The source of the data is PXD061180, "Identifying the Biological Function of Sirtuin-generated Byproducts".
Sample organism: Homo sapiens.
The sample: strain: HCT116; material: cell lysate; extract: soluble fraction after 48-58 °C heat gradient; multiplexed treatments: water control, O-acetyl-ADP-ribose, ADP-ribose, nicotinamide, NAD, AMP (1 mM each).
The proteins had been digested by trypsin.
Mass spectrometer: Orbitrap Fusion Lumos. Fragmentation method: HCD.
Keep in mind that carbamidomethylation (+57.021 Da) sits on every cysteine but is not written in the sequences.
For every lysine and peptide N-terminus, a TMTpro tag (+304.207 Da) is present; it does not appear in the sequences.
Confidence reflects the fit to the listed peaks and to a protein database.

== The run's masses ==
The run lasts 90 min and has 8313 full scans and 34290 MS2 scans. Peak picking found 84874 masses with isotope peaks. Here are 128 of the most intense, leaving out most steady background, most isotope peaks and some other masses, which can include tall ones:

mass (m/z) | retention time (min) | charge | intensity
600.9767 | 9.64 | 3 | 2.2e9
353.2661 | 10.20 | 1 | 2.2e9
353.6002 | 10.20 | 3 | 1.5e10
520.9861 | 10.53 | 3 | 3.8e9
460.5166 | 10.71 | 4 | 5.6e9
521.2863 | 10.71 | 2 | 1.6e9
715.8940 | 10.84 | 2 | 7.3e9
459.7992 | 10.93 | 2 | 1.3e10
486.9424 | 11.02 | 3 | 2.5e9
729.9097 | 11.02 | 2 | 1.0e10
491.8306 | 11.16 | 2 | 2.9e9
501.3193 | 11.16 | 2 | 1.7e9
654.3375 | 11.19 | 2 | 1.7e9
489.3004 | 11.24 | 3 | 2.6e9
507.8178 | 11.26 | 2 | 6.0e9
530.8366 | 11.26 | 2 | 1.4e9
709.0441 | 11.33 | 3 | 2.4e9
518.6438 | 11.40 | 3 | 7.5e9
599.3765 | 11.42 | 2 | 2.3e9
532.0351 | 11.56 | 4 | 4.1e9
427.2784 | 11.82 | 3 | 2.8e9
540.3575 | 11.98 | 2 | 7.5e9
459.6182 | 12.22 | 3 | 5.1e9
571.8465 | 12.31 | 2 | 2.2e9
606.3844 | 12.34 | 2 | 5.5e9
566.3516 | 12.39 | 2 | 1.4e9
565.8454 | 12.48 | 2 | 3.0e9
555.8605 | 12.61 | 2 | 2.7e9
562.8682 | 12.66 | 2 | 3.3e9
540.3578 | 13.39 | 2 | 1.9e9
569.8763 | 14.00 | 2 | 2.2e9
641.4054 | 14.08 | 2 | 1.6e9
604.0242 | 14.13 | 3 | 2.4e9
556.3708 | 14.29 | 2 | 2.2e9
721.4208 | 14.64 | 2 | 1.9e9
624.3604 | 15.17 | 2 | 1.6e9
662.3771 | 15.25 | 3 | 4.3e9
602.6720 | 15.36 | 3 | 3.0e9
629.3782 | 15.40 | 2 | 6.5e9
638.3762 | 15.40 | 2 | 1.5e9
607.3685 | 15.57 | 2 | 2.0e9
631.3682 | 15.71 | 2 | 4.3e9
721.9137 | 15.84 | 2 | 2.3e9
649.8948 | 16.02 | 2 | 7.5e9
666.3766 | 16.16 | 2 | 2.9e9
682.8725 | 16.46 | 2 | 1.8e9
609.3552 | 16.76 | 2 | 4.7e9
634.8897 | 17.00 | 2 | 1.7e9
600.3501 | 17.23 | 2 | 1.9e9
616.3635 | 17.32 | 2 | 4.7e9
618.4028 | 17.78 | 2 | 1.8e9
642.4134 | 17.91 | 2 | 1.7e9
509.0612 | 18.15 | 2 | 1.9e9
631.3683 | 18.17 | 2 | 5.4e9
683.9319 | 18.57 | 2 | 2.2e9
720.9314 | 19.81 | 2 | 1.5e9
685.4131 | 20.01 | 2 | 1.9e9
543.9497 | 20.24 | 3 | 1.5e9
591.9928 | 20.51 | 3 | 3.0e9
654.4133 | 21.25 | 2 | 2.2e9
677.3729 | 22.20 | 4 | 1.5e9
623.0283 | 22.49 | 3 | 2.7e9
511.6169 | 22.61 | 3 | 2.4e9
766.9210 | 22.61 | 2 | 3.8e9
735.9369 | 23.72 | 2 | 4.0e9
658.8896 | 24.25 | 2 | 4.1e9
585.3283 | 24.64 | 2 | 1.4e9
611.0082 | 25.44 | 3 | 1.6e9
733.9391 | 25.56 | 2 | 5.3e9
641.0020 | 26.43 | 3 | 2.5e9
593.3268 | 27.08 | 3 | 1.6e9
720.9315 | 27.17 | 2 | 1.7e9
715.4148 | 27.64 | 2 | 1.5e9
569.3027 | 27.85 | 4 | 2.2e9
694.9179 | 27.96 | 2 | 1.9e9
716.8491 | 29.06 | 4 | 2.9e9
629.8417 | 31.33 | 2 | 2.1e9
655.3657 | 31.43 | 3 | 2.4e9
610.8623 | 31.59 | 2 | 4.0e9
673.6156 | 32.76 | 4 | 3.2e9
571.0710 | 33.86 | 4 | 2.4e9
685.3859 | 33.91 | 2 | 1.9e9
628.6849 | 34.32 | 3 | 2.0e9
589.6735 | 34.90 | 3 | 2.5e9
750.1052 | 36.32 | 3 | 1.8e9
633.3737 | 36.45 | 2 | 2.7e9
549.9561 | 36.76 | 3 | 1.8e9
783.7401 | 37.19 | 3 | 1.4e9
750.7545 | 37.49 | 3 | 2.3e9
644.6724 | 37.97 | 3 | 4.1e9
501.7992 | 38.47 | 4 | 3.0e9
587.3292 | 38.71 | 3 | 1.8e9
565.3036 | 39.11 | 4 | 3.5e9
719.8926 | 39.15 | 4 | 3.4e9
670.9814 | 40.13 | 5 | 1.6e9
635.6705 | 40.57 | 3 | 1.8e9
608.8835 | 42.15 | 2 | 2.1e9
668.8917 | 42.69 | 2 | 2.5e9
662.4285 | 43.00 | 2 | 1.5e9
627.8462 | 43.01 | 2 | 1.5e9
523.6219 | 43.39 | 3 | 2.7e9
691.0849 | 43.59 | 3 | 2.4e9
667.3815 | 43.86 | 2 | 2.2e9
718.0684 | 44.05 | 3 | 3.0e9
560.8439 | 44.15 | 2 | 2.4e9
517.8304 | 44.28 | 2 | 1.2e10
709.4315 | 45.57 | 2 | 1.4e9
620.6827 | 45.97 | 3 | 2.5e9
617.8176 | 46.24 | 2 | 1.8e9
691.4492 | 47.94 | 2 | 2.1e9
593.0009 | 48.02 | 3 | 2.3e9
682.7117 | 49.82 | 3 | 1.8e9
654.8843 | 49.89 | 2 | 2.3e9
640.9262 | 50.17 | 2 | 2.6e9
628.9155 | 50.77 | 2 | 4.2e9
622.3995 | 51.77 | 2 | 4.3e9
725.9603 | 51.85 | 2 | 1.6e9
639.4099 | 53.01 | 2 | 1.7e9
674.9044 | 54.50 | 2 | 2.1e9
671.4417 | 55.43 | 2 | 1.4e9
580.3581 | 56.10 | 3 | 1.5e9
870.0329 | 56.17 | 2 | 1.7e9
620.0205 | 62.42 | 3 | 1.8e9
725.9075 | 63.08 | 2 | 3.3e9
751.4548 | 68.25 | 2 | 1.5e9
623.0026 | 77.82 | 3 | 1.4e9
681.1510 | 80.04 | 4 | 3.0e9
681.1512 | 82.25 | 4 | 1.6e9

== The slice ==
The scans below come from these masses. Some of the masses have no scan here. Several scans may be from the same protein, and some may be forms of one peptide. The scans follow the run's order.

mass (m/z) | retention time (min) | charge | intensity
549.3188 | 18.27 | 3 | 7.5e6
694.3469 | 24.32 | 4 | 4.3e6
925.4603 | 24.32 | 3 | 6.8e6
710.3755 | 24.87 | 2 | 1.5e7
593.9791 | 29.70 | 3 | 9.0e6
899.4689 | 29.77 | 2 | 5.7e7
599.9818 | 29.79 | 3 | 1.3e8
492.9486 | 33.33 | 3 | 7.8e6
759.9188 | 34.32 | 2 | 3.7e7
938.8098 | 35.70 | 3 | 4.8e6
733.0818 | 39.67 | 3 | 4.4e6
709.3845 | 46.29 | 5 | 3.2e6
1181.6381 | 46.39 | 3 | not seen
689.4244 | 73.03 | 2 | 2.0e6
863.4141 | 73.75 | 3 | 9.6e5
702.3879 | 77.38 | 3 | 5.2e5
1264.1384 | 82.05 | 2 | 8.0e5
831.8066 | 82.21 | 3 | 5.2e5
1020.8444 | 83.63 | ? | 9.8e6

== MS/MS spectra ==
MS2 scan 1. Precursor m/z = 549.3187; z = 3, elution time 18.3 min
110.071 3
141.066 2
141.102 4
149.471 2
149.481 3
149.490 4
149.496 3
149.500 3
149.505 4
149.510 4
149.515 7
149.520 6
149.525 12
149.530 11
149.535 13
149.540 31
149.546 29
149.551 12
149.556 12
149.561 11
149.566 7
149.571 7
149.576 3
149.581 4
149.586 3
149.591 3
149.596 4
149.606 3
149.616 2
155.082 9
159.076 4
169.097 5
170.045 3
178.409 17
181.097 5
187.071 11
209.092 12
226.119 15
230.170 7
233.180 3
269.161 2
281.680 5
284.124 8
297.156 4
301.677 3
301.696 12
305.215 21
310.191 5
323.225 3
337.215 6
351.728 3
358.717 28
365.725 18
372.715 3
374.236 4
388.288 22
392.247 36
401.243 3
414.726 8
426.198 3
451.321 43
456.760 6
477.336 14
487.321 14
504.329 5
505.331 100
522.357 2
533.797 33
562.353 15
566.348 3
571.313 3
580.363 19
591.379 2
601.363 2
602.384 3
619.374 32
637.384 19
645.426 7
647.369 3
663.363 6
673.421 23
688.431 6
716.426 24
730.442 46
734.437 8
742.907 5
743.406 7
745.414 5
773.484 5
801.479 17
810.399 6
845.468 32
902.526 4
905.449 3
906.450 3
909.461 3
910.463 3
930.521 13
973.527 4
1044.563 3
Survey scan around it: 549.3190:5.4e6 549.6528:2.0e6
Rank 1: unknown

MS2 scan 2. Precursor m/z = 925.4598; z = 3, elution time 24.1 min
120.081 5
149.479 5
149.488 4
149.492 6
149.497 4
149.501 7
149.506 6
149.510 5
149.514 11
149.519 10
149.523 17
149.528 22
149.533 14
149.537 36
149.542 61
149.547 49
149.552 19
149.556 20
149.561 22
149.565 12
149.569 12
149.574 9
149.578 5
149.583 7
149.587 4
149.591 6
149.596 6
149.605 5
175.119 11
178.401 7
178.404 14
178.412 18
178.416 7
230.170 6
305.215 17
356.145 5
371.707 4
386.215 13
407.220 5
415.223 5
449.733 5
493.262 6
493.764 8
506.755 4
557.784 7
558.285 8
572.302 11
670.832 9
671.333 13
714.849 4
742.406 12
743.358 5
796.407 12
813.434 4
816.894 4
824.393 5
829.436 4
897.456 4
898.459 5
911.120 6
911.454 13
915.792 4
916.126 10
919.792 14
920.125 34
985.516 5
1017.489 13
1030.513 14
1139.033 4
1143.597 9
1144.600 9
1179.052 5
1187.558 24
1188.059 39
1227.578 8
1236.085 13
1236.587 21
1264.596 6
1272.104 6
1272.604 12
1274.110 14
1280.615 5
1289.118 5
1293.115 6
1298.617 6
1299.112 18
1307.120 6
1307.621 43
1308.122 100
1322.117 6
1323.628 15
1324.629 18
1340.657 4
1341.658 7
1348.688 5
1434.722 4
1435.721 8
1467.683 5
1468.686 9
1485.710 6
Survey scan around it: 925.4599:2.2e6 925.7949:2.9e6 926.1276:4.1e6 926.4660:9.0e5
Rank 1: PPGGESSNLFGSPEEATPSSRPNR
Assignment confidence: 90%
Not ruled out: none found
Source protein: Jupiter microtubule associated homolog 2 (JPT2, Q9H910)
Explained peaks: p-NH3^3+ 13C at 920.13, y12-NH3 13C at 1324.63, intact tag at 305.22, y12-NH3 at 1323.63, p-NH3^3+ at 919.79, b8 at 1030.51, y12^2+ 13C at 671.33, y3 at 386.22, b5 at 742.41, y7-NH3 at 796.41, y1 at 175.12, b9 13C at 1144.60, y12^2+ at 670.83, b9 at 1143.60, y10^2+ 13C at 558.29, y10^2+ at 557.78, y9^2+ at 493.26, b7-H2O at 898.46, y9 at 985.52, y7^2+ at 407.22, y14-NH3 at 1467.68, imm. F at 120.08, y7 at 813.43, b12 at 1434.72, b6 at 829.44, y8-NH3 at 897.46, y12 at 1340.66

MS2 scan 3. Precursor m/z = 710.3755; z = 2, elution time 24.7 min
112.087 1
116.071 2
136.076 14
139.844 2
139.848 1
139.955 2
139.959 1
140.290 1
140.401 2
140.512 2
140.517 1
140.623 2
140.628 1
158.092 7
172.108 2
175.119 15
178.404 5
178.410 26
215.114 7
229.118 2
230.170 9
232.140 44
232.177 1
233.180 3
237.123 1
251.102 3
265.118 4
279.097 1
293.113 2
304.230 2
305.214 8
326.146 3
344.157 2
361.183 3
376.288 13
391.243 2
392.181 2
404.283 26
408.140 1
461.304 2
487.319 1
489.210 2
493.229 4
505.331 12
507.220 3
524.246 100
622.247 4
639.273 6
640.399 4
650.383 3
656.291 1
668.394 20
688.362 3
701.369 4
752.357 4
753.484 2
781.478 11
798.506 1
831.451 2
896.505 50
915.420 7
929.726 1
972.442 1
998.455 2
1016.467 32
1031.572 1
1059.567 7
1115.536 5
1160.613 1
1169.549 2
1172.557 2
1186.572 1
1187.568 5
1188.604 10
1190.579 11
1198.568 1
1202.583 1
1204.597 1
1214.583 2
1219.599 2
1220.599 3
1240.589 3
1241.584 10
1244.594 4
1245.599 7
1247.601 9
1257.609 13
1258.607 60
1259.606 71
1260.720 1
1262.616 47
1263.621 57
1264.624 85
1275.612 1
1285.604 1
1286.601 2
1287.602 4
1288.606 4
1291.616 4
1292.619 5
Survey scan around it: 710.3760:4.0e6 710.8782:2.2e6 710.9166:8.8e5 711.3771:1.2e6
Rank 1: VTYIDYEGR
Assignment confidence: 99%
Not ruled out: none found
Source protein: Cleavage and polyadenylation specificity factor subunit 2 (CPSF2, Q9P2I0)
Explained peaks: y4 at 524.25, b5 at 896.51, y2 at 232.14, y8 at 1016.47, b1 at 404.28, b3 at 668.39, y1 at 175.12, imm. Y at 136.08, a1 at 376.29, b2 at 505.33, b4 at 781.48, b7 at 1188.60, intact tag at 305.21, y2-NH3 at 215.11, b6 at 1059.57, y1-NH3 at 158.09, y7 at 915.42, y5 at 639.27, y5-NH3 at 622.25, internal TY at 265.12, internal TYID at 493.23, y6 at 752.36, p-H2O^2+ at 701.37, a3 at 640.40, y3 at 361.18, y4-NH3 at 507.22, internal DY-CO at 251.10, b3-H2O at 650.38, internal YID at 392.18, y3-NH3 at 344.16, y8-H2O at 998.46, internal YE at 293.11, a4 at 753.48, internal ID at 229.12, internal DY at 279.10, imm. R-NH3 at 112.09, internal TY-CO at 237.12, a7 at 1160.61, b2-H2O at 487.32, internal DYE at 408.14, a6 at 1031.57

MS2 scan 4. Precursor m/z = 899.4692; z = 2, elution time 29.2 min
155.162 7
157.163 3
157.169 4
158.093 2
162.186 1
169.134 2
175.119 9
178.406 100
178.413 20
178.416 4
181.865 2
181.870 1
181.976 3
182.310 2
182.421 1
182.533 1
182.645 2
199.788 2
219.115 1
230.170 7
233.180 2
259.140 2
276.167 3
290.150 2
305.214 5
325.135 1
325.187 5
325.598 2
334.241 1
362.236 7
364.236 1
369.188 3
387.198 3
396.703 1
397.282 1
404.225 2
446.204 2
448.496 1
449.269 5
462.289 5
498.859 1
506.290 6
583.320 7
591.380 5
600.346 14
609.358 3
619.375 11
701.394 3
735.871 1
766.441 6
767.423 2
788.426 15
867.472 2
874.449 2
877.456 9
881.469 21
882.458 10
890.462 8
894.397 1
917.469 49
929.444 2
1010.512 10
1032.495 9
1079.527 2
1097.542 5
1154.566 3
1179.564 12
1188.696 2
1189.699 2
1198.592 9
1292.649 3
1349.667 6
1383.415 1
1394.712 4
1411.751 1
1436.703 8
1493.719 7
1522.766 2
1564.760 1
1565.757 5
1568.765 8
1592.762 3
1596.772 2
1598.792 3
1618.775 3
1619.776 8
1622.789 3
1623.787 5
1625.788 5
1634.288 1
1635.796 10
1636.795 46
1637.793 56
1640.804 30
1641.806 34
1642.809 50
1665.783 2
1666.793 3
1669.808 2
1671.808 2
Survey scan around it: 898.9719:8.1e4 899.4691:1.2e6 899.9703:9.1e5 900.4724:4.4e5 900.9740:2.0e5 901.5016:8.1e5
Rank 1: GSGIFDESTPVQTR
Assignment confidence: 99%
Not ruled out: none found
Source protein: Jupiter microtubule associated homolog 2 (JPT2, Q9H910)
Explained peaks: y8 at 917.47, b6 at 881.47, y7 at 788.43, y5 at 600.35, y10 at 1179.56, b4 at 619.38, b7 at 1010.51, y9 at 1032.50, y1 at 175.12, b9 at 1198.59, p-H2O^2+ at 890.46, y13 at 1436.70, y5-NH3 at 583.32, b1 at 362.24, b3 at 506.29, y12 at 1349.67, b5 at 766.44, b8 at 1097.54, a4 at 591.38, internal PVQ at 325.19, b2 at 449.27, intact tag at 305.21, b11 at 1394.71, y11 at 1292.65, y6 at 701.39, y2 at 276.17, y3-NH3 at 387.20, b8-H2O at 1079.53, y1-NH3 at 158.09, y3 at 404.23, b12 at 1522.77, y2-NH3 at 259.14, a1 at 334.24

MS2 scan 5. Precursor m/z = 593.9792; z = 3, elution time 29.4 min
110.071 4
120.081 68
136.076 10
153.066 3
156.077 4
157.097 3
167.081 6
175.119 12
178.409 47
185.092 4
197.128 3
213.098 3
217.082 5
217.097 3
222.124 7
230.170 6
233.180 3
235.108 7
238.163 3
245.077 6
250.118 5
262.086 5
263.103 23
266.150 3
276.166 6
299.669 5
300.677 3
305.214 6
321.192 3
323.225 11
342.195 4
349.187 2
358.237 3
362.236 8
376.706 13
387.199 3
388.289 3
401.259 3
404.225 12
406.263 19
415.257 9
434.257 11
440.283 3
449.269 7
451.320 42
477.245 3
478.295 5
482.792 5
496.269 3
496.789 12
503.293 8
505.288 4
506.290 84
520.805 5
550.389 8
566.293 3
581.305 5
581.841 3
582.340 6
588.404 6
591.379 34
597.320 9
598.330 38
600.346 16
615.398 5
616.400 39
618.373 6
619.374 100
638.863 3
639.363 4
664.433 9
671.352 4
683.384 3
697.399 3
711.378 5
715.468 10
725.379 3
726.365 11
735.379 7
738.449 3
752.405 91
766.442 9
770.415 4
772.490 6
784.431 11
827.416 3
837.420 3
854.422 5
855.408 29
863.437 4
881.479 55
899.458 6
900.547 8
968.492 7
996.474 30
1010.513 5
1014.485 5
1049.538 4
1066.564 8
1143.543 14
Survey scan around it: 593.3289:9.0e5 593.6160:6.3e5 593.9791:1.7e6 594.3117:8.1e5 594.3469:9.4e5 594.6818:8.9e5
Compared with scan 4, the neutral mass is about 18.01 Da lighter. Shared peaks include scan 4's b3, b4, b5, b7, y1, y2, y3 and y5. Shifted by that mass: that scan's y6 to 683.38, y7 to 770.42, y8 to 899.46, y9 to 1014.49.
Rank 1: GSGIFDEST[-18.0106]PVQTR
Assignment confidence: 80%
Not ruled out: GSGIFDES[-18.0106]TPVQTR, 5%
The site of the modification is ambiguous.
Source protein: Jupiter microtubule associated homolog 2 (JPT2, Q9H910)
Explained peaks, taking the likeliest candidate: b4 at 619.37, y7-H2O at 752.41, b3 at 506.29, imm. F at 120.08, a4 at 591.38, y9-H2O at 996.47, internal FD at 263.10, y5 at 600.35, y10-H2O at 1143.54, y7-H2O^2+ at 376.71, y3 at 404.23, y1 at 175.12, b5 at 766.44, y4 at 503.29, b1 at 362.24, internal FD-CO at 235.11, b2 at 449.27, y8 at 899.46, intact tag at 305.21, y2 at 276.17, y5-H2O at 582.34, internal DE at 245.08, a3 at 478.30, y9 at 1014.49, b7 at 1010.51, internal ES at 217.08, y7 at 770.42, y6^2+ at 342.20, y5^2+ at 300.68, y3-NH3 at 387.20, a5 at 738.45, y6 at 683.38, internal PV at 197.13

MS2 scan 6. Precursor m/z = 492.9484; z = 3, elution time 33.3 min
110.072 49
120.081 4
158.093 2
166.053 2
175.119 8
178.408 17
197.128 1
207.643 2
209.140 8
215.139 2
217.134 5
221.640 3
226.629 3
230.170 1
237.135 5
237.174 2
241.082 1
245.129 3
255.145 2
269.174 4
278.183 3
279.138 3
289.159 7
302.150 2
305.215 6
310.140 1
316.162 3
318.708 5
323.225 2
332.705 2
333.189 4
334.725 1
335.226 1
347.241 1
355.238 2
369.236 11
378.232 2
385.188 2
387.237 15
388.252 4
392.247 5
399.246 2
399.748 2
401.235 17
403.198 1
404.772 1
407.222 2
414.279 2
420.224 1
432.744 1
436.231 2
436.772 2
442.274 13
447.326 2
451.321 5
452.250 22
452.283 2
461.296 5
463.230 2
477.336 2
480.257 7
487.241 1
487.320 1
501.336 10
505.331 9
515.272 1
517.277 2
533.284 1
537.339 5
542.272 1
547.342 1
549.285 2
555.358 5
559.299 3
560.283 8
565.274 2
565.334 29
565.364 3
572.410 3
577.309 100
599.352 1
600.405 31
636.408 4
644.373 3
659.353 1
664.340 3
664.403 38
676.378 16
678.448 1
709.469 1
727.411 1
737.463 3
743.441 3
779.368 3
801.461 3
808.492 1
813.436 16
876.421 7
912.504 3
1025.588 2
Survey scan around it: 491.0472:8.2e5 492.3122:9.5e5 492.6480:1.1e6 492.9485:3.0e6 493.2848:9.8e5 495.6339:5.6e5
Rank 1: M[+15.9949]IVHVPFGTR
Assignment confidence: 99%
Not ruled out: none found
Source protein: Biotin--protein ligase (HLCS, P50747)
Explained peaks: y5 at 577.31, imm. H at 110.07, b3 at 664.40, b3-CH4SO at 600.41, b2 at 565.33, b1 at 452.25, b4^2+ at 401.24, y7 at 813.44, y6 at 676.38, b2-CH4SO at 501.34, y5-NH3 at 560.28, y1 at 175.12, internal VH-CO at 209.14, y4 at 480.26, y5^2+ at 289.16, intact tag at 305.22, internal VH at 237.14, a2 at 537.34, internal PF-CO at 217.13, y3 at 333.19, imm. F at 120.08, a3 at 636.41, y8 at 912.50, y5-H2O at 559.30, b4 at 801.46, b4-CH4SO at 737.46, internal PF at 245.13, y3-NH3 at 316.16, y4-NH3 at 463.23, y1-NH3 at 158.09, internal PFG at 302.15, y9 at 1025.59, y7^2+ at 407.22, internal PFGT at 403.20, y6-NH3 at 659.35, internal VP at 197.13

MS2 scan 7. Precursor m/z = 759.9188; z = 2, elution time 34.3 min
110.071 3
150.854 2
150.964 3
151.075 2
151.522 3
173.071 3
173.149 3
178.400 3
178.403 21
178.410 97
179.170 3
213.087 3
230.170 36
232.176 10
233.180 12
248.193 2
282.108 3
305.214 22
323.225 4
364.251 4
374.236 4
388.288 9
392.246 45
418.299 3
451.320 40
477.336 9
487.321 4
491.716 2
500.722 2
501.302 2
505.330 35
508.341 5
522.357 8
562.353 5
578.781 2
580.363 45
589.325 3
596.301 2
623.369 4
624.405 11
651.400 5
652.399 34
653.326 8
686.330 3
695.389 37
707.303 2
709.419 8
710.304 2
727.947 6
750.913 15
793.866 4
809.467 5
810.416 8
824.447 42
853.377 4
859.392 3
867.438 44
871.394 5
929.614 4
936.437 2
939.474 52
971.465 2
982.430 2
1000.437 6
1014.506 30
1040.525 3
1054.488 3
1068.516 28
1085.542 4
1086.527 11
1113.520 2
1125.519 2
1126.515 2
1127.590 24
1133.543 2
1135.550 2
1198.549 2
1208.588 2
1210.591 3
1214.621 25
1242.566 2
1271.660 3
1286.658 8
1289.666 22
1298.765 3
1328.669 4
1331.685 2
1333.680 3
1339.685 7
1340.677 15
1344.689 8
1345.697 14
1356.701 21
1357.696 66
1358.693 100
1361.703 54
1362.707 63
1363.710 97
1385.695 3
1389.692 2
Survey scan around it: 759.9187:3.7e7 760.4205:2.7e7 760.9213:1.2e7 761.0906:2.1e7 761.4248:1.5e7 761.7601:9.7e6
Rank 1: SLFGDDEK
Assignment confidence: 99%
Not ruled out: none found
Source protein: Cleavage and polyadenylation specificity factor subunit 2 (CPSF2, Q9P2I0)
Explained peaks: b6 at 939.47, b1 at 392.25, y2 at 580.36, y5 at 867.44, b5 at 824.45, y1 at 451.32, y3 at 695.39, b2 at 505.33, b3 at 652.40, y6 at 1014.51, b7 at 1068.52, y7 at 1127.59, intact tag at 305.21, p-H2O^2+ at 750.91, a3 at 624.41, a2 at 477.34, b4 at 709.42, y4 at 810.42, y2-H2O at 562.35, b2-H2O at 487.32, a1 at 364.25, a7 at 1040.53

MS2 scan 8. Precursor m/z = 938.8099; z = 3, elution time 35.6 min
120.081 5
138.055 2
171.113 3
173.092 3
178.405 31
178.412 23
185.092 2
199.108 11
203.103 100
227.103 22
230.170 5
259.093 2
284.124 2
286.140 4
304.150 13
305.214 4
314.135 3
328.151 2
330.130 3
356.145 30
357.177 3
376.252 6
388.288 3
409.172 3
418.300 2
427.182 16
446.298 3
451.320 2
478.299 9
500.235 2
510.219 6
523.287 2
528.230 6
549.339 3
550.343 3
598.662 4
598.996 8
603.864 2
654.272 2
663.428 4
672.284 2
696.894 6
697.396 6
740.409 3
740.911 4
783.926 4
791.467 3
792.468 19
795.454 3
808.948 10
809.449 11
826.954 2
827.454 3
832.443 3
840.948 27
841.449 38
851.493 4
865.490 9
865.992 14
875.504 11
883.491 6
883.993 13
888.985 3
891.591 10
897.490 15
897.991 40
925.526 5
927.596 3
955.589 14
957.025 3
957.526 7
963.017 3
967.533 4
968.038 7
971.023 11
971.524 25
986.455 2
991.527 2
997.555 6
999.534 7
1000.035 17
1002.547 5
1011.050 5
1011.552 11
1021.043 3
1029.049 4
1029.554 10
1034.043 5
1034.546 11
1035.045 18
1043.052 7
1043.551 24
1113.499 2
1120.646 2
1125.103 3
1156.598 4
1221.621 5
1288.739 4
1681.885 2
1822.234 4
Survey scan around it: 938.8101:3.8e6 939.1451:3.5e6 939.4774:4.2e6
Rank 1: AM[+15.9949]KPPGGESSNLFGSPEEATPS
Assignment confidence: 99%
Not ruled out: none found
Source protein: Jupiter microtubule associated homolog 2 (JPT2, Q9H910)
Explained peaks: y2 at 203.10, b11^2+ 13C at 841.45, internal PEE at 356.15, b11^2+ at 840.95, b13^2+ 13C at 971.52, b15-NH3^2+ 13C at 1035.05, b14^2+ 13C at 1000.04, internal PEEA at 427.18, b12^2+ at 897.49, b3 at 955.59, y3 at 304.15, b15-NH3^2+ at 1034.55, b13^2+ at 971.02, b3-CH4SO at 891.59, b3^2+ at 478.30, b14^2+ at 999.53, b15^2+ at 1043.05, b8^2+ 13C at 697.40, b8^2+ at 696.89, internal PEEAT at 528.23, b1 at 376.25, b15-H2O^2+ at 1034.04, imm. F at 120.08, b9^2+ 13C at 740.91, y3-H2O at 286.14, intact tag at 305.21, b10^2+ at 783.93, y4-H2O at 357.18, internal EEA at 330.13, b9^2+ at 740.41, a3 at 927.60, internal SPE at 314.14, y2-H2O at 185.09, b6^2+ at 603.86, b2 at 523.29

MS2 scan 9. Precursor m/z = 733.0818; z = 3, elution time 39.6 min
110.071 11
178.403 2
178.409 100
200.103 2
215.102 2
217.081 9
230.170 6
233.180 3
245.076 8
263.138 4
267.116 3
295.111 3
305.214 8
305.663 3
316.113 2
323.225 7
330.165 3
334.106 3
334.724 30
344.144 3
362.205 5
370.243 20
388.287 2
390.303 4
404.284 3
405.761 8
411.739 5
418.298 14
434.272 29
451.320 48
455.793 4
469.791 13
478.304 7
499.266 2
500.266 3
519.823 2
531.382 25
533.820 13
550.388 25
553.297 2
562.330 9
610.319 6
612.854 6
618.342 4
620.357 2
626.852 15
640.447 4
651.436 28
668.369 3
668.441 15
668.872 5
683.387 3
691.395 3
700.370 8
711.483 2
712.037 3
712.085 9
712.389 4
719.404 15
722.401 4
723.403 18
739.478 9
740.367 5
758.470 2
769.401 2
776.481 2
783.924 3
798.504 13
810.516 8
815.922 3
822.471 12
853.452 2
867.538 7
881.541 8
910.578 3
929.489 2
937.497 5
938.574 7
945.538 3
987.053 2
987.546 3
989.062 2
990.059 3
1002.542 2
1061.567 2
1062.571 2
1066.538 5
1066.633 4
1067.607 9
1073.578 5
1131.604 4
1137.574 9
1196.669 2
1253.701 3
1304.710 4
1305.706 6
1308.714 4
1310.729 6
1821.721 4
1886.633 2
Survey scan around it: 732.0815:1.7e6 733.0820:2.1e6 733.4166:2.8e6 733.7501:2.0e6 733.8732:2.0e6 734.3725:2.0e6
Rank 1: ILHAAGAQGEM[+15.9949]FTVK
Assignment confidence: 99%
Not ruled out: none found
Source protein: Protein Mdm4 (MDM4, O15151)
Explained peaks: y1 at 451.32, b3^2+ at 334.72, b6^2+ at 434.27, y3 at 651.44, b2 at 531.38, y2 at 550.39, b4^2+ at 370.24, b10^2+ at 626.85, b3 at 668.44, b1 at 418.30, b8^2+ at 533.82, b7^2+ at 469.79, y4 at 798.50, imm. H at 110.07, b4 at 739.48, y7-CH4SO at 1067.61, b9^2+ at 562.33, b5^2+ at 405.76, b5 at 810.52, b11^2+ at 700.37, intact tag at 305.21, y5-CH4SO at 881.54, b6 at 867.54, b7 at 938.57, b8 at 1066.63, a3 at 640.45, b10-NH3^2+ at 618.34, y7 at 1131.60, a1 at 390.30, y5 at 945.54, a7 at 910.58, internal M[+15.9949]F at 295.11, internal GEM[+15.9949] at 334.11, internal M[+15.9949]F-CO at 267.12, a4 at 711.48, internal AQ at 200.10

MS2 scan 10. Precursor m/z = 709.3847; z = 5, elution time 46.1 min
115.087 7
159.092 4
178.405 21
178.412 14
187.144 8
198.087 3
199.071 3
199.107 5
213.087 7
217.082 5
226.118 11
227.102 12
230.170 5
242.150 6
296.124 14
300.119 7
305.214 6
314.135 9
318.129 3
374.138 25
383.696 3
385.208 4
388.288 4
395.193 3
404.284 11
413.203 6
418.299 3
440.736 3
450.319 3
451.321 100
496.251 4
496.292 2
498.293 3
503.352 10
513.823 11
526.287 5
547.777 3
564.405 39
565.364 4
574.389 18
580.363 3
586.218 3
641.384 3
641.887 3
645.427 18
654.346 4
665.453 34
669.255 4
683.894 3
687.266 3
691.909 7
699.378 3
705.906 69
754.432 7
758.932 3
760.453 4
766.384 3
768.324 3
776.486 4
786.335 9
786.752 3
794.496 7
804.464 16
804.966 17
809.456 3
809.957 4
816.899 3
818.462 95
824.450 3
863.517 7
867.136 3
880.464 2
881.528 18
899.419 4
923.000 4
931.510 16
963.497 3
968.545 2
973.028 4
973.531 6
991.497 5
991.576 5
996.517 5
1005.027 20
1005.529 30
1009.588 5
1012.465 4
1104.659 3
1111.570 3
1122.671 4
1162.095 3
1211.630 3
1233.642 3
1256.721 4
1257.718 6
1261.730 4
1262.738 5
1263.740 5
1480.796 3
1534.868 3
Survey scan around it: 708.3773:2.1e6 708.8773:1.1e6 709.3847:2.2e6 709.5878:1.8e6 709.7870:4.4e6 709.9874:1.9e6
Rank 1: VVAAPQRPGTEPQPEM[+15.9949]PDTVLQSETLK
Assignment confidence: 99%
Not ruled out: none found
Source protein: Mitochondrial proton/calcium exchanger protein (LETM1, O95202)
Explained peaks: y1 at 451.32, b13^2+ at 818.46, b11^2+ at 705.91, y2 at 564.41, y3 at 665.45, b16^2+ 13C at 1005.53, internal PEM[+15.9949] at 374.14, b16^2+ at 1005.03, b4 at 645.43, y5 at 881.53, b3 at 574.39, b15^2+ at 931.51, internal PDT-H2O at 296.12, internal EP at 227.10, b1 at 404.28, b7^2+ at 513.82, internal PQ at 226.12, b2 at 503.35, internal PDT at 314.14, y4 at 794.50, y5-H2O at 863.52, b12^2+ at 754.43, internal PD at 213.09, internal SET-H2O at 300.12, internal PDTV at 413.20, internal LQ at 242.15, intact tag at 305.21, internal DT at 217.08, b16-NH3^2+ at 996.52, internal EP-CO at 199.11, y6 at 1009.59, y6-H2O at 991.58, internal PDTVL at 526.29, internal PDTVLQ at 654.35, b13-H2O^2+ 13C at 809.96, y4-H2O at 776.49, y7 at 1122.67, b15-NH3^2+ at 923.00, y7-H2O at 1104.66, b13-H2O^2+ at 809.46, b10^2+ 13C at 641.89, b10^2+ at 641.38, internal PEM[+15.9949]PD at 586.22, y11-H2O^2+ at 758.93, internal PEM[+15.9949]PDT at 687.27, internal DT-H2O at 199.07, y11 at 1534.87, internal SET at 318.13, y6-H2O^2+ at 496.29

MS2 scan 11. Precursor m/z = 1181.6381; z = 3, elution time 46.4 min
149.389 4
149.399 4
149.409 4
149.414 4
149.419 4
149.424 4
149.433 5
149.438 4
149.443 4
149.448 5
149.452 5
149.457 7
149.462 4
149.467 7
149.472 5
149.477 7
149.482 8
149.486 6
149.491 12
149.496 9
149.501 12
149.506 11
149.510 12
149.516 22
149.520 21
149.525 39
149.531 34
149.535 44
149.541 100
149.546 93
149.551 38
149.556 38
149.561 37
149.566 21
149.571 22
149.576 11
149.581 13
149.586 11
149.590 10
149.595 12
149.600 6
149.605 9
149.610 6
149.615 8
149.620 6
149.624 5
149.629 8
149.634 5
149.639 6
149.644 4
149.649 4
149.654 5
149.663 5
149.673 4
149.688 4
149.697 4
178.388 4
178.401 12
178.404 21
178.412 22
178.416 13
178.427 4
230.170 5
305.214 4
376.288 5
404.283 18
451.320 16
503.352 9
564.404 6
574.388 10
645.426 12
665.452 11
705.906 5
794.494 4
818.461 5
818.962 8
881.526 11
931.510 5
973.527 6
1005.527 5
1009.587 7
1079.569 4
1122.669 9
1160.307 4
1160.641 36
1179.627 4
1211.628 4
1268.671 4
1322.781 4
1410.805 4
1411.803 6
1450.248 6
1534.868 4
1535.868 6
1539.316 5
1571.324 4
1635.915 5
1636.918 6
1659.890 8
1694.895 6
The same neutral mass as scan 10, in a different charge state and at about the same time. Shared peaks include that scan's y1, y2, y3, y4, y5, y6, y7 and y11.
Rank 1: VVAAPQRPGTEPQPEM[+15.9949]PDTVLQSETLK
Assignment confidence: 90%
Not ruled out: none found
Source protein: Mitochondrial proton/calcium exchanger protein (LETM1, O95202)
Explained peaks: b1 at 404.28, y1 at 451.32, b4 at 645.43, y5 at 881.53, y3 at 665.45, b3 at 574.39, y7 at 1122.67, b2 at 503.35, b13^2+ 13C at 818.96, y6 at 1009.59, y11 13C at 1535.87, y2 at 564.40, b11 13C at 1411.80, b13 13C at 1636.92, b13^2+ at 818.46, b11^2+ at 705.91, b15^2+ at 931.51, a1 at 376.29, b13 at 1635.92, y9 at 1322.78, y11 at 1534.87, b11 at 1410.81, y4 at 794.49, intact tag at 305.21, p-CH4SO^3+ at 1160.31

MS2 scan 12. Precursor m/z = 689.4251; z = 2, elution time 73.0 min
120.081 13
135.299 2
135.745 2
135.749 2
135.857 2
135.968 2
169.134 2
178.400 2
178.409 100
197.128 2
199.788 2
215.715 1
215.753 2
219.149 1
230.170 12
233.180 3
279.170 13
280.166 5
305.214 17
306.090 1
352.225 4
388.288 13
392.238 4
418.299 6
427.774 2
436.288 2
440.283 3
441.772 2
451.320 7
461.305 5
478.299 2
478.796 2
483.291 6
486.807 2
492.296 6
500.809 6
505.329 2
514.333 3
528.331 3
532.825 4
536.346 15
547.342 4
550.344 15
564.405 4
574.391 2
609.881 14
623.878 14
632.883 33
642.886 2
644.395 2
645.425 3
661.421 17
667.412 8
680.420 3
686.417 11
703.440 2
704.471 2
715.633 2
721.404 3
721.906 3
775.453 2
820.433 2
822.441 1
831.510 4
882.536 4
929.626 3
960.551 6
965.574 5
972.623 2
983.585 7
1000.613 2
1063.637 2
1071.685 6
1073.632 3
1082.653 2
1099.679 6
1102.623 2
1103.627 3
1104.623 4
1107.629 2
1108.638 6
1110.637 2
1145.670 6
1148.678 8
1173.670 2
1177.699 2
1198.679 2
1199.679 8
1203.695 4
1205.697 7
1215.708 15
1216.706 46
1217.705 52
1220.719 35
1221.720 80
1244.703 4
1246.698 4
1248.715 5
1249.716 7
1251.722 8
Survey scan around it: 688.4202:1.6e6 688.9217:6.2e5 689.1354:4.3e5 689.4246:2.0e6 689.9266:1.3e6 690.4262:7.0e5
Rank 1: IERPVTVFL
Assignment confidence: 98%
Not ruled out: none found
Source protein: Nuclear factor NF-kappa-B p100 subunit (NFKB2, Q00653)
Explained peaks: intact tag at 305.21, b7^2+ at 550.34, b8^2+ at 623.88, imm. F at 120.08, y2 at 279.17, b3-NH3 at 686.42, b6-NH3 at 983.59, b1 at 418.30, b6^2+ at 500.81, b7 at 1099.68, a7 at 1071.69, b6-NH3^2+ at 492.30, y8 at 960.55, b5-NH3 at 882.54, y7 at 831.51, b4-NH3^2+ at 392.24, b2 at 547.34, p-H2O^2+ at 680.42, b7-NH3 at 1082.65, b5-NH3^2+ at 441.77, b6 at 1000.61, b3 at 703.44, a6 at 972.62

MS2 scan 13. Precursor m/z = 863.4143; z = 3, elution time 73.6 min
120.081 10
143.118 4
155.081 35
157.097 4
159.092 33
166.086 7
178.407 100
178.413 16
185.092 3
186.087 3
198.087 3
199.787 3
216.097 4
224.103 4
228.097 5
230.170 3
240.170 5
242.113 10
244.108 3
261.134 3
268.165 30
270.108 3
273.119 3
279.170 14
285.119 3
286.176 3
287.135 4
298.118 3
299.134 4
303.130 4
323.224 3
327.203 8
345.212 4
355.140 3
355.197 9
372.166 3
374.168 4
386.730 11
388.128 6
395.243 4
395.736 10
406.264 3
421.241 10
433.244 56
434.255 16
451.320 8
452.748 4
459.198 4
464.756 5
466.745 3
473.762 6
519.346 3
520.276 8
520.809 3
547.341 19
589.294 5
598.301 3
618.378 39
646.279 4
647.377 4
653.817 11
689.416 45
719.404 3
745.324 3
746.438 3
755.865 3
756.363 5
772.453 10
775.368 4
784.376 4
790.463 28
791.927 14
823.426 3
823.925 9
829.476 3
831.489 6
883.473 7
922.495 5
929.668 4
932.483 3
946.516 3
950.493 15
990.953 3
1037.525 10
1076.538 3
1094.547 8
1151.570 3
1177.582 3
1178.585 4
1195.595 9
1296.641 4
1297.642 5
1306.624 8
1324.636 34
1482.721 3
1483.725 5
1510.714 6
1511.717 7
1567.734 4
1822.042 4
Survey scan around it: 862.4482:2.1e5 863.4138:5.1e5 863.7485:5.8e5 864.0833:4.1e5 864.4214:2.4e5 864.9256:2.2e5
Rank 1: EIAATCSGTEWGQSSGAASPGLF
Assignment confidence: 99%
Not ruled out: none found
Source protein: Protein numb homolog (NUMB, P49757)
Explained peaks: y4 at 433.24, b4 at 689.42, b3 at 618.38, internal PG at 155.08, b10 at 1324.64, imm. W at 159.09, internal PGL at 268.17, b5 at 790.46, b2 at 547.34, b1 at 434.26, b6 at 950.49, y2 at 279.17, internal SPG at 242.11, b5-H2O at 772.45, b7 at 1037.53, imm. F at 120.08, internal SPGL at 355.20, b9 at 1195.60, y5 at 520.28, b8 at 1094.55, b10-H2O at 1306.62, y1 at 166.09, b11 13C at 1511.72, b11 at 1510.71, a10 13C at 1297.64, a11 13C at 1483.73, a6 at 922.50, internal QS at 216.10, b12 at 1567.73, b9-H2O 13C at 1178.59, internal WGQS at 459.20, internal SP-CO at 157.10, a10 at 1296.64, internal SPG-H2O at 224.10, internal SGAA at 287.14, internal QSS at 303.13, b9-H2O at 1177.58, internal QS-H2O at 198.09, b6-H2O at 932.48, a11 at 1482.72, internal WGQ at 372.17, internal SP at 185.09, a1 at 406.26, internal QSS-H2O at 285.12, internal GQS at 273.12, internal WG at 244.11, a2 at 519.35, internal GQ at 186.09, b8-H2O at 1076.54

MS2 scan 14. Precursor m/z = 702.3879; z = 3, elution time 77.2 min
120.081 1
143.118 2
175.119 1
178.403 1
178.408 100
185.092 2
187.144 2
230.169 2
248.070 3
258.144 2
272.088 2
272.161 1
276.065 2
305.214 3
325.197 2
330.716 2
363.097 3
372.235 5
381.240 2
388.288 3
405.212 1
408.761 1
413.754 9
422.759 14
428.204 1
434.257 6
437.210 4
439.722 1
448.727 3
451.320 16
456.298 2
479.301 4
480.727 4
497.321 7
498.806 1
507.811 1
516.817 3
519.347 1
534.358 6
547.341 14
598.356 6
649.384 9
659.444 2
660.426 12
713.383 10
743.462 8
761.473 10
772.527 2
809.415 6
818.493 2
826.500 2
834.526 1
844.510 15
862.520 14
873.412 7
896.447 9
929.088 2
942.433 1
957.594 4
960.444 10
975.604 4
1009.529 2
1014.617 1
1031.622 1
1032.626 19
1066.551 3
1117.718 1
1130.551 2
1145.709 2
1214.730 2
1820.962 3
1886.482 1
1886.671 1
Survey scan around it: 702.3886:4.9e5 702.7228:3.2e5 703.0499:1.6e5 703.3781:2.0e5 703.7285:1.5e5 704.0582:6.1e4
Rank 1: EILTTLGLSCDM[+15.9949]K
Assignment confidence: 99%
Not ruled out: none found
Source protein: Biotin--protein ligase (HLCS, P50747)
Explained peaks: b7 at 1032.63, y1 at 451.32, b5-H2O at 844.51, b2 at 547.34, b5 at 862.52, b3 at 660.43, y5 at 960.44, y3 at 713.38, b4 at 761.47, y5-CH4SO at 896.45, y3-CH4SO at 649.38, b4-H2O at 743.46, y4 at 873.41, y4-CH4SO at 809.42, b1 at 434.26, y2 at 598.36, y2-CH4SO at 534.36, b6 at 975.60, y4^2+ at 437.21, y5^2+ at 480.73, b6-H2O at 957.59, y7-CH4SO at 1066.55, intact tag at 305.21, y5-CH4SO^2+ at 448.73, internal SCD at 363.10, internal SC at 248.07, y7 at 1130.55, y6-CH4SO at 1009.53, internal GLS at 258.14, b9-H2O at 1214.73, internal CD at 276.07, b8 at 1145.71, b7-H2O at 1014.62, y5-H2O at 942.43, a8 at 1117.72, y4-CH4SO^2+ at 405.21, internal TLG at 272.16, y4-H2O^2+ at 428.20, a5 at 834.53, a2 at 519.35

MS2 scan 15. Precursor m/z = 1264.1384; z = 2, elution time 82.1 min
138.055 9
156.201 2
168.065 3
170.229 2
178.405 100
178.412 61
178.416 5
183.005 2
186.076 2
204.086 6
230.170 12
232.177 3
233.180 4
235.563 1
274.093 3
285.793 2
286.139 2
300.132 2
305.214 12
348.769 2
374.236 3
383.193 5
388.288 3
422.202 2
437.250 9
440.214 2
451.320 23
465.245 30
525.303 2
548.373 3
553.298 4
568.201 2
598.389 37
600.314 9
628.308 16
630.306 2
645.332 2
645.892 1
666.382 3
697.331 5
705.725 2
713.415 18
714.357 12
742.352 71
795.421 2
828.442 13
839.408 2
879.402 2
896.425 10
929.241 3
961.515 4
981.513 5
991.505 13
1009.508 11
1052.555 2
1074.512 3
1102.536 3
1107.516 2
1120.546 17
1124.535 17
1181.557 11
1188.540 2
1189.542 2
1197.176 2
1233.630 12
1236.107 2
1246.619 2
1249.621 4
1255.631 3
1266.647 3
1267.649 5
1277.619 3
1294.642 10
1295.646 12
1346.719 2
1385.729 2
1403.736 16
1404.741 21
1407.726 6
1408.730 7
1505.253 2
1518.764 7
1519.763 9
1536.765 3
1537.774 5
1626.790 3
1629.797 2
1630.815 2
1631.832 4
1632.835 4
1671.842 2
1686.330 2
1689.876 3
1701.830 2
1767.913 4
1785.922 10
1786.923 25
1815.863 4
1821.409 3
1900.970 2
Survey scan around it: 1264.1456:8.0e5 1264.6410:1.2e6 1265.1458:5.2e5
Rank 1: CYNPGLDGIIEYDDFK
Assignment confidence: 99%
Not ruled out: none found
Source protein: Nuclear factor NF-kappa-B p100 subunit (NFKB2, Q00653)
Explained peaks: b3 at 742.35, y2 at 598.39, b1 at 465.25, y1 at 451.32, y9 13C at 1404.74, y3 at 713.42, b7 at 1124.54, y6 at 1120.55, b2 at 628.31, y9 at 1403.74, y4 at 828.44, y5 at 991.51, b9 13C at 1295.65, a3 at 714.36, intact tag at 305.21, y7 at 1233.63, b6 at 1009.51, b8 at 1181.56, b5 at 896.43, y13 at 1785.92, b9 at 1294.64, a1 at 437.25, a2 at 600.31, y10 13C at 1519.76, b10 13C at 1408.73, y10 at 1518.76, b10 at 1407.73, internal PGLD at 383.19, a6 at 981.51, internal PGLDGI at 553.30, y13-H2O at 1767.91, p-NH3^2+ at 1255.63, y6-H2O at 1102.54, a9 at 1266.65, b11 at 1536.77, b9-NH3 at 1277.62, b4 at 839.41, y12-NH3 at 1671.84, internal GLD at 286.14, b7-NH3 at 1107.52, y9-H2O at 1385.73, internal PGLDG at 440.21, y8 at 1346.72, b5-NH3 at 879.40

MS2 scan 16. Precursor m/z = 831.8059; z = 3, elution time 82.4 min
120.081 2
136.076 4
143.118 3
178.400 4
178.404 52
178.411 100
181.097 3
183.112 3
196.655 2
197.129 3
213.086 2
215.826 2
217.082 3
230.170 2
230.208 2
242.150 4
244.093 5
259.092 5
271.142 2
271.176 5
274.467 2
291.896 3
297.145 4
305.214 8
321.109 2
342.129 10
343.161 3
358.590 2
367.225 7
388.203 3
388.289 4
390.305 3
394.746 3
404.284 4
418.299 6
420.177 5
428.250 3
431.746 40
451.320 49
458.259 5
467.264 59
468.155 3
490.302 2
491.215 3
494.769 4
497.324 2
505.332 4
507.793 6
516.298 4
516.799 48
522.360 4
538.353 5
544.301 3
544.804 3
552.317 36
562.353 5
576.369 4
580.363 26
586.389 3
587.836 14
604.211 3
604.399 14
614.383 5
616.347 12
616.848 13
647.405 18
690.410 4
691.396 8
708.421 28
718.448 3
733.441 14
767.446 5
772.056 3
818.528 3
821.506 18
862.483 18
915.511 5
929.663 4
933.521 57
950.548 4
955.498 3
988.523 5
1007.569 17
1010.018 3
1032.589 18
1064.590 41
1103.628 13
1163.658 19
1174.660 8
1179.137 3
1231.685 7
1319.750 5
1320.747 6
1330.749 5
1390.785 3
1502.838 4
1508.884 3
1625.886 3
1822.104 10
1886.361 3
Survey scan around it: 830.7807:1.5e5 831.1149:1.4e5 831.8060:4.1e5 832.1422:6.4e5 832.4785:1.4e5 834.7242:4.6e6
Rank 1: LSVEEAVAAGVVGGEIQEK
Assignment confidence: 99%
Not ruled out: none found
Source protein: Epiplakin (EPPK1, P58107)
Explained peaks: y5-NH3^2+ at 467.26, b6 at 933.52, y1 at 451.32, y7 at 1064.59, y3 at 708.42, y2 at 580.36, y8 at 1163.66, b5 at 862.48, b7 at 1032.59, y4 at 821.51, y6 at 1007.57, b4 at 733.44, b3 at 604.40, b8 at 1103.63, b9 at 1174.66, y3-NH3 at 691.40, intact tag at 305.21, b10 at 1231.69, b1 at 418.30, y10 13C at 1320.75, b6-H2O at 915.51, y2-H2O at 562.35, y10 at 1319.75, internal GGE at 244.09, b11 at 1330.75, internal EE at 259.09, internal IQ at 242.15, b2 at 505.33, y5 at 950.55, y3-H2O at 690.41, a1 at 390.31, internal VGGE at 343.16, y11 at 1390.79, b3-H2O at 586.39

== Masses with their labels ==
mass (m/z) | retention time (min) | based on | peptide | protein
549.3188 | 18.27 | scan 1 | no label | -
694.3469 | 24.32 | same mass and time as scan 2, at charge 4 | PPGGESSNLFGSPEEATPSSRPNR | JPT2
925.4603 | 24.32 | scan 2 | PPGGESSNLFGSPEEATPSSRPNR | JPT2
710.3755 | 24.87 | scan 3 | VTYIDYEGR | CPSF2
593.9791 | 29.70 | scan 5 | GSGIFDEST[-18.0106]PVQTR (site uncertain) | JPT2
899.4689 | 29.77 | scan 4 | GSGIFDESTPVQTR | JPT2
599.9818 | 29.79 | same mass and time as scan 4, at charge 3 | GSGIFDESTPVQTR | JPT2
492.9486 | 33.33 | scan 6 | M[+15.9949]IVHVPFGTR | HLCS
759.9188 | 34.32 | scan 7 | SLFGDDEK | CPSF2
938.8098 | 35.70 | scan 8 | AM[+15.9949]KPPGGESSNLFGSPEEATPS | JPT2
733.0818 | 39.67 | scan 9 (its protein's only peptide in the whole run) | ILHAAGAQGEM[+15.9949]FTVK | MDM4 (rests on one peptide)
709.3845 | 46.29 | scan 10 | VVAAPQRPGTEPQPEM[+15.9949]PDTVLQSETLK | LETM1
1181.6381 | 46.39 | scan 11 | VVAAPQRPGTEPQPEM[+15.9949]PDTVLQSETLK | LETM1
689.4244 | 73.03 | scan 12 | IERPVTVFL | NFKB2
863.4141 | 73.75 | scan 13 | EIAATCSGTEWGQSSGAASPGLF | NUMB
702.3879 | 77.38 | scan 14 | EILTTLGLSCDM[+15.9949]K | HLCS
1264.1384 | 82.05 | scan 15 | CYNPGLDGIIEYDDFK | NFKB2
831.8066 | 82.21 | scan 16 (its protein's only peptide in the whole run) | LSVEEAVAAGVVGGEIQEK | EPPK1 (rests on one peptide)
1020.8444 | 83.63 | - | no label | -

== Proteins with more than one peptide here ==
- Scans 2, 4, 5 and 8: 3 peptides of Jupiter microtubule associated homolog 2 (JPT2, Q9H910). These scans cover residues 16-42 and 68-81 of its 190 residues.
- Scans 3 and 7: 2 peptides of Cleavage and polyadenylation specificity factor subunit 2 (CPSF2, Q9P2I0). These scans cover residues 535-543 and 681-688 of its 782 residues.
- Scans 6 and 14: 2 peptides of Biotin--protein ligase (HLCS, P50747). These scans cover residues 315-324 and 366-378 of its 726 residues.
- Scans 12 and 15: 2 peptides of Nuclear factor NF-kappa-B p100 subunit (NFKB2, Q00653). These scans cover residues 4-19 and 299-307 of its 900 residues.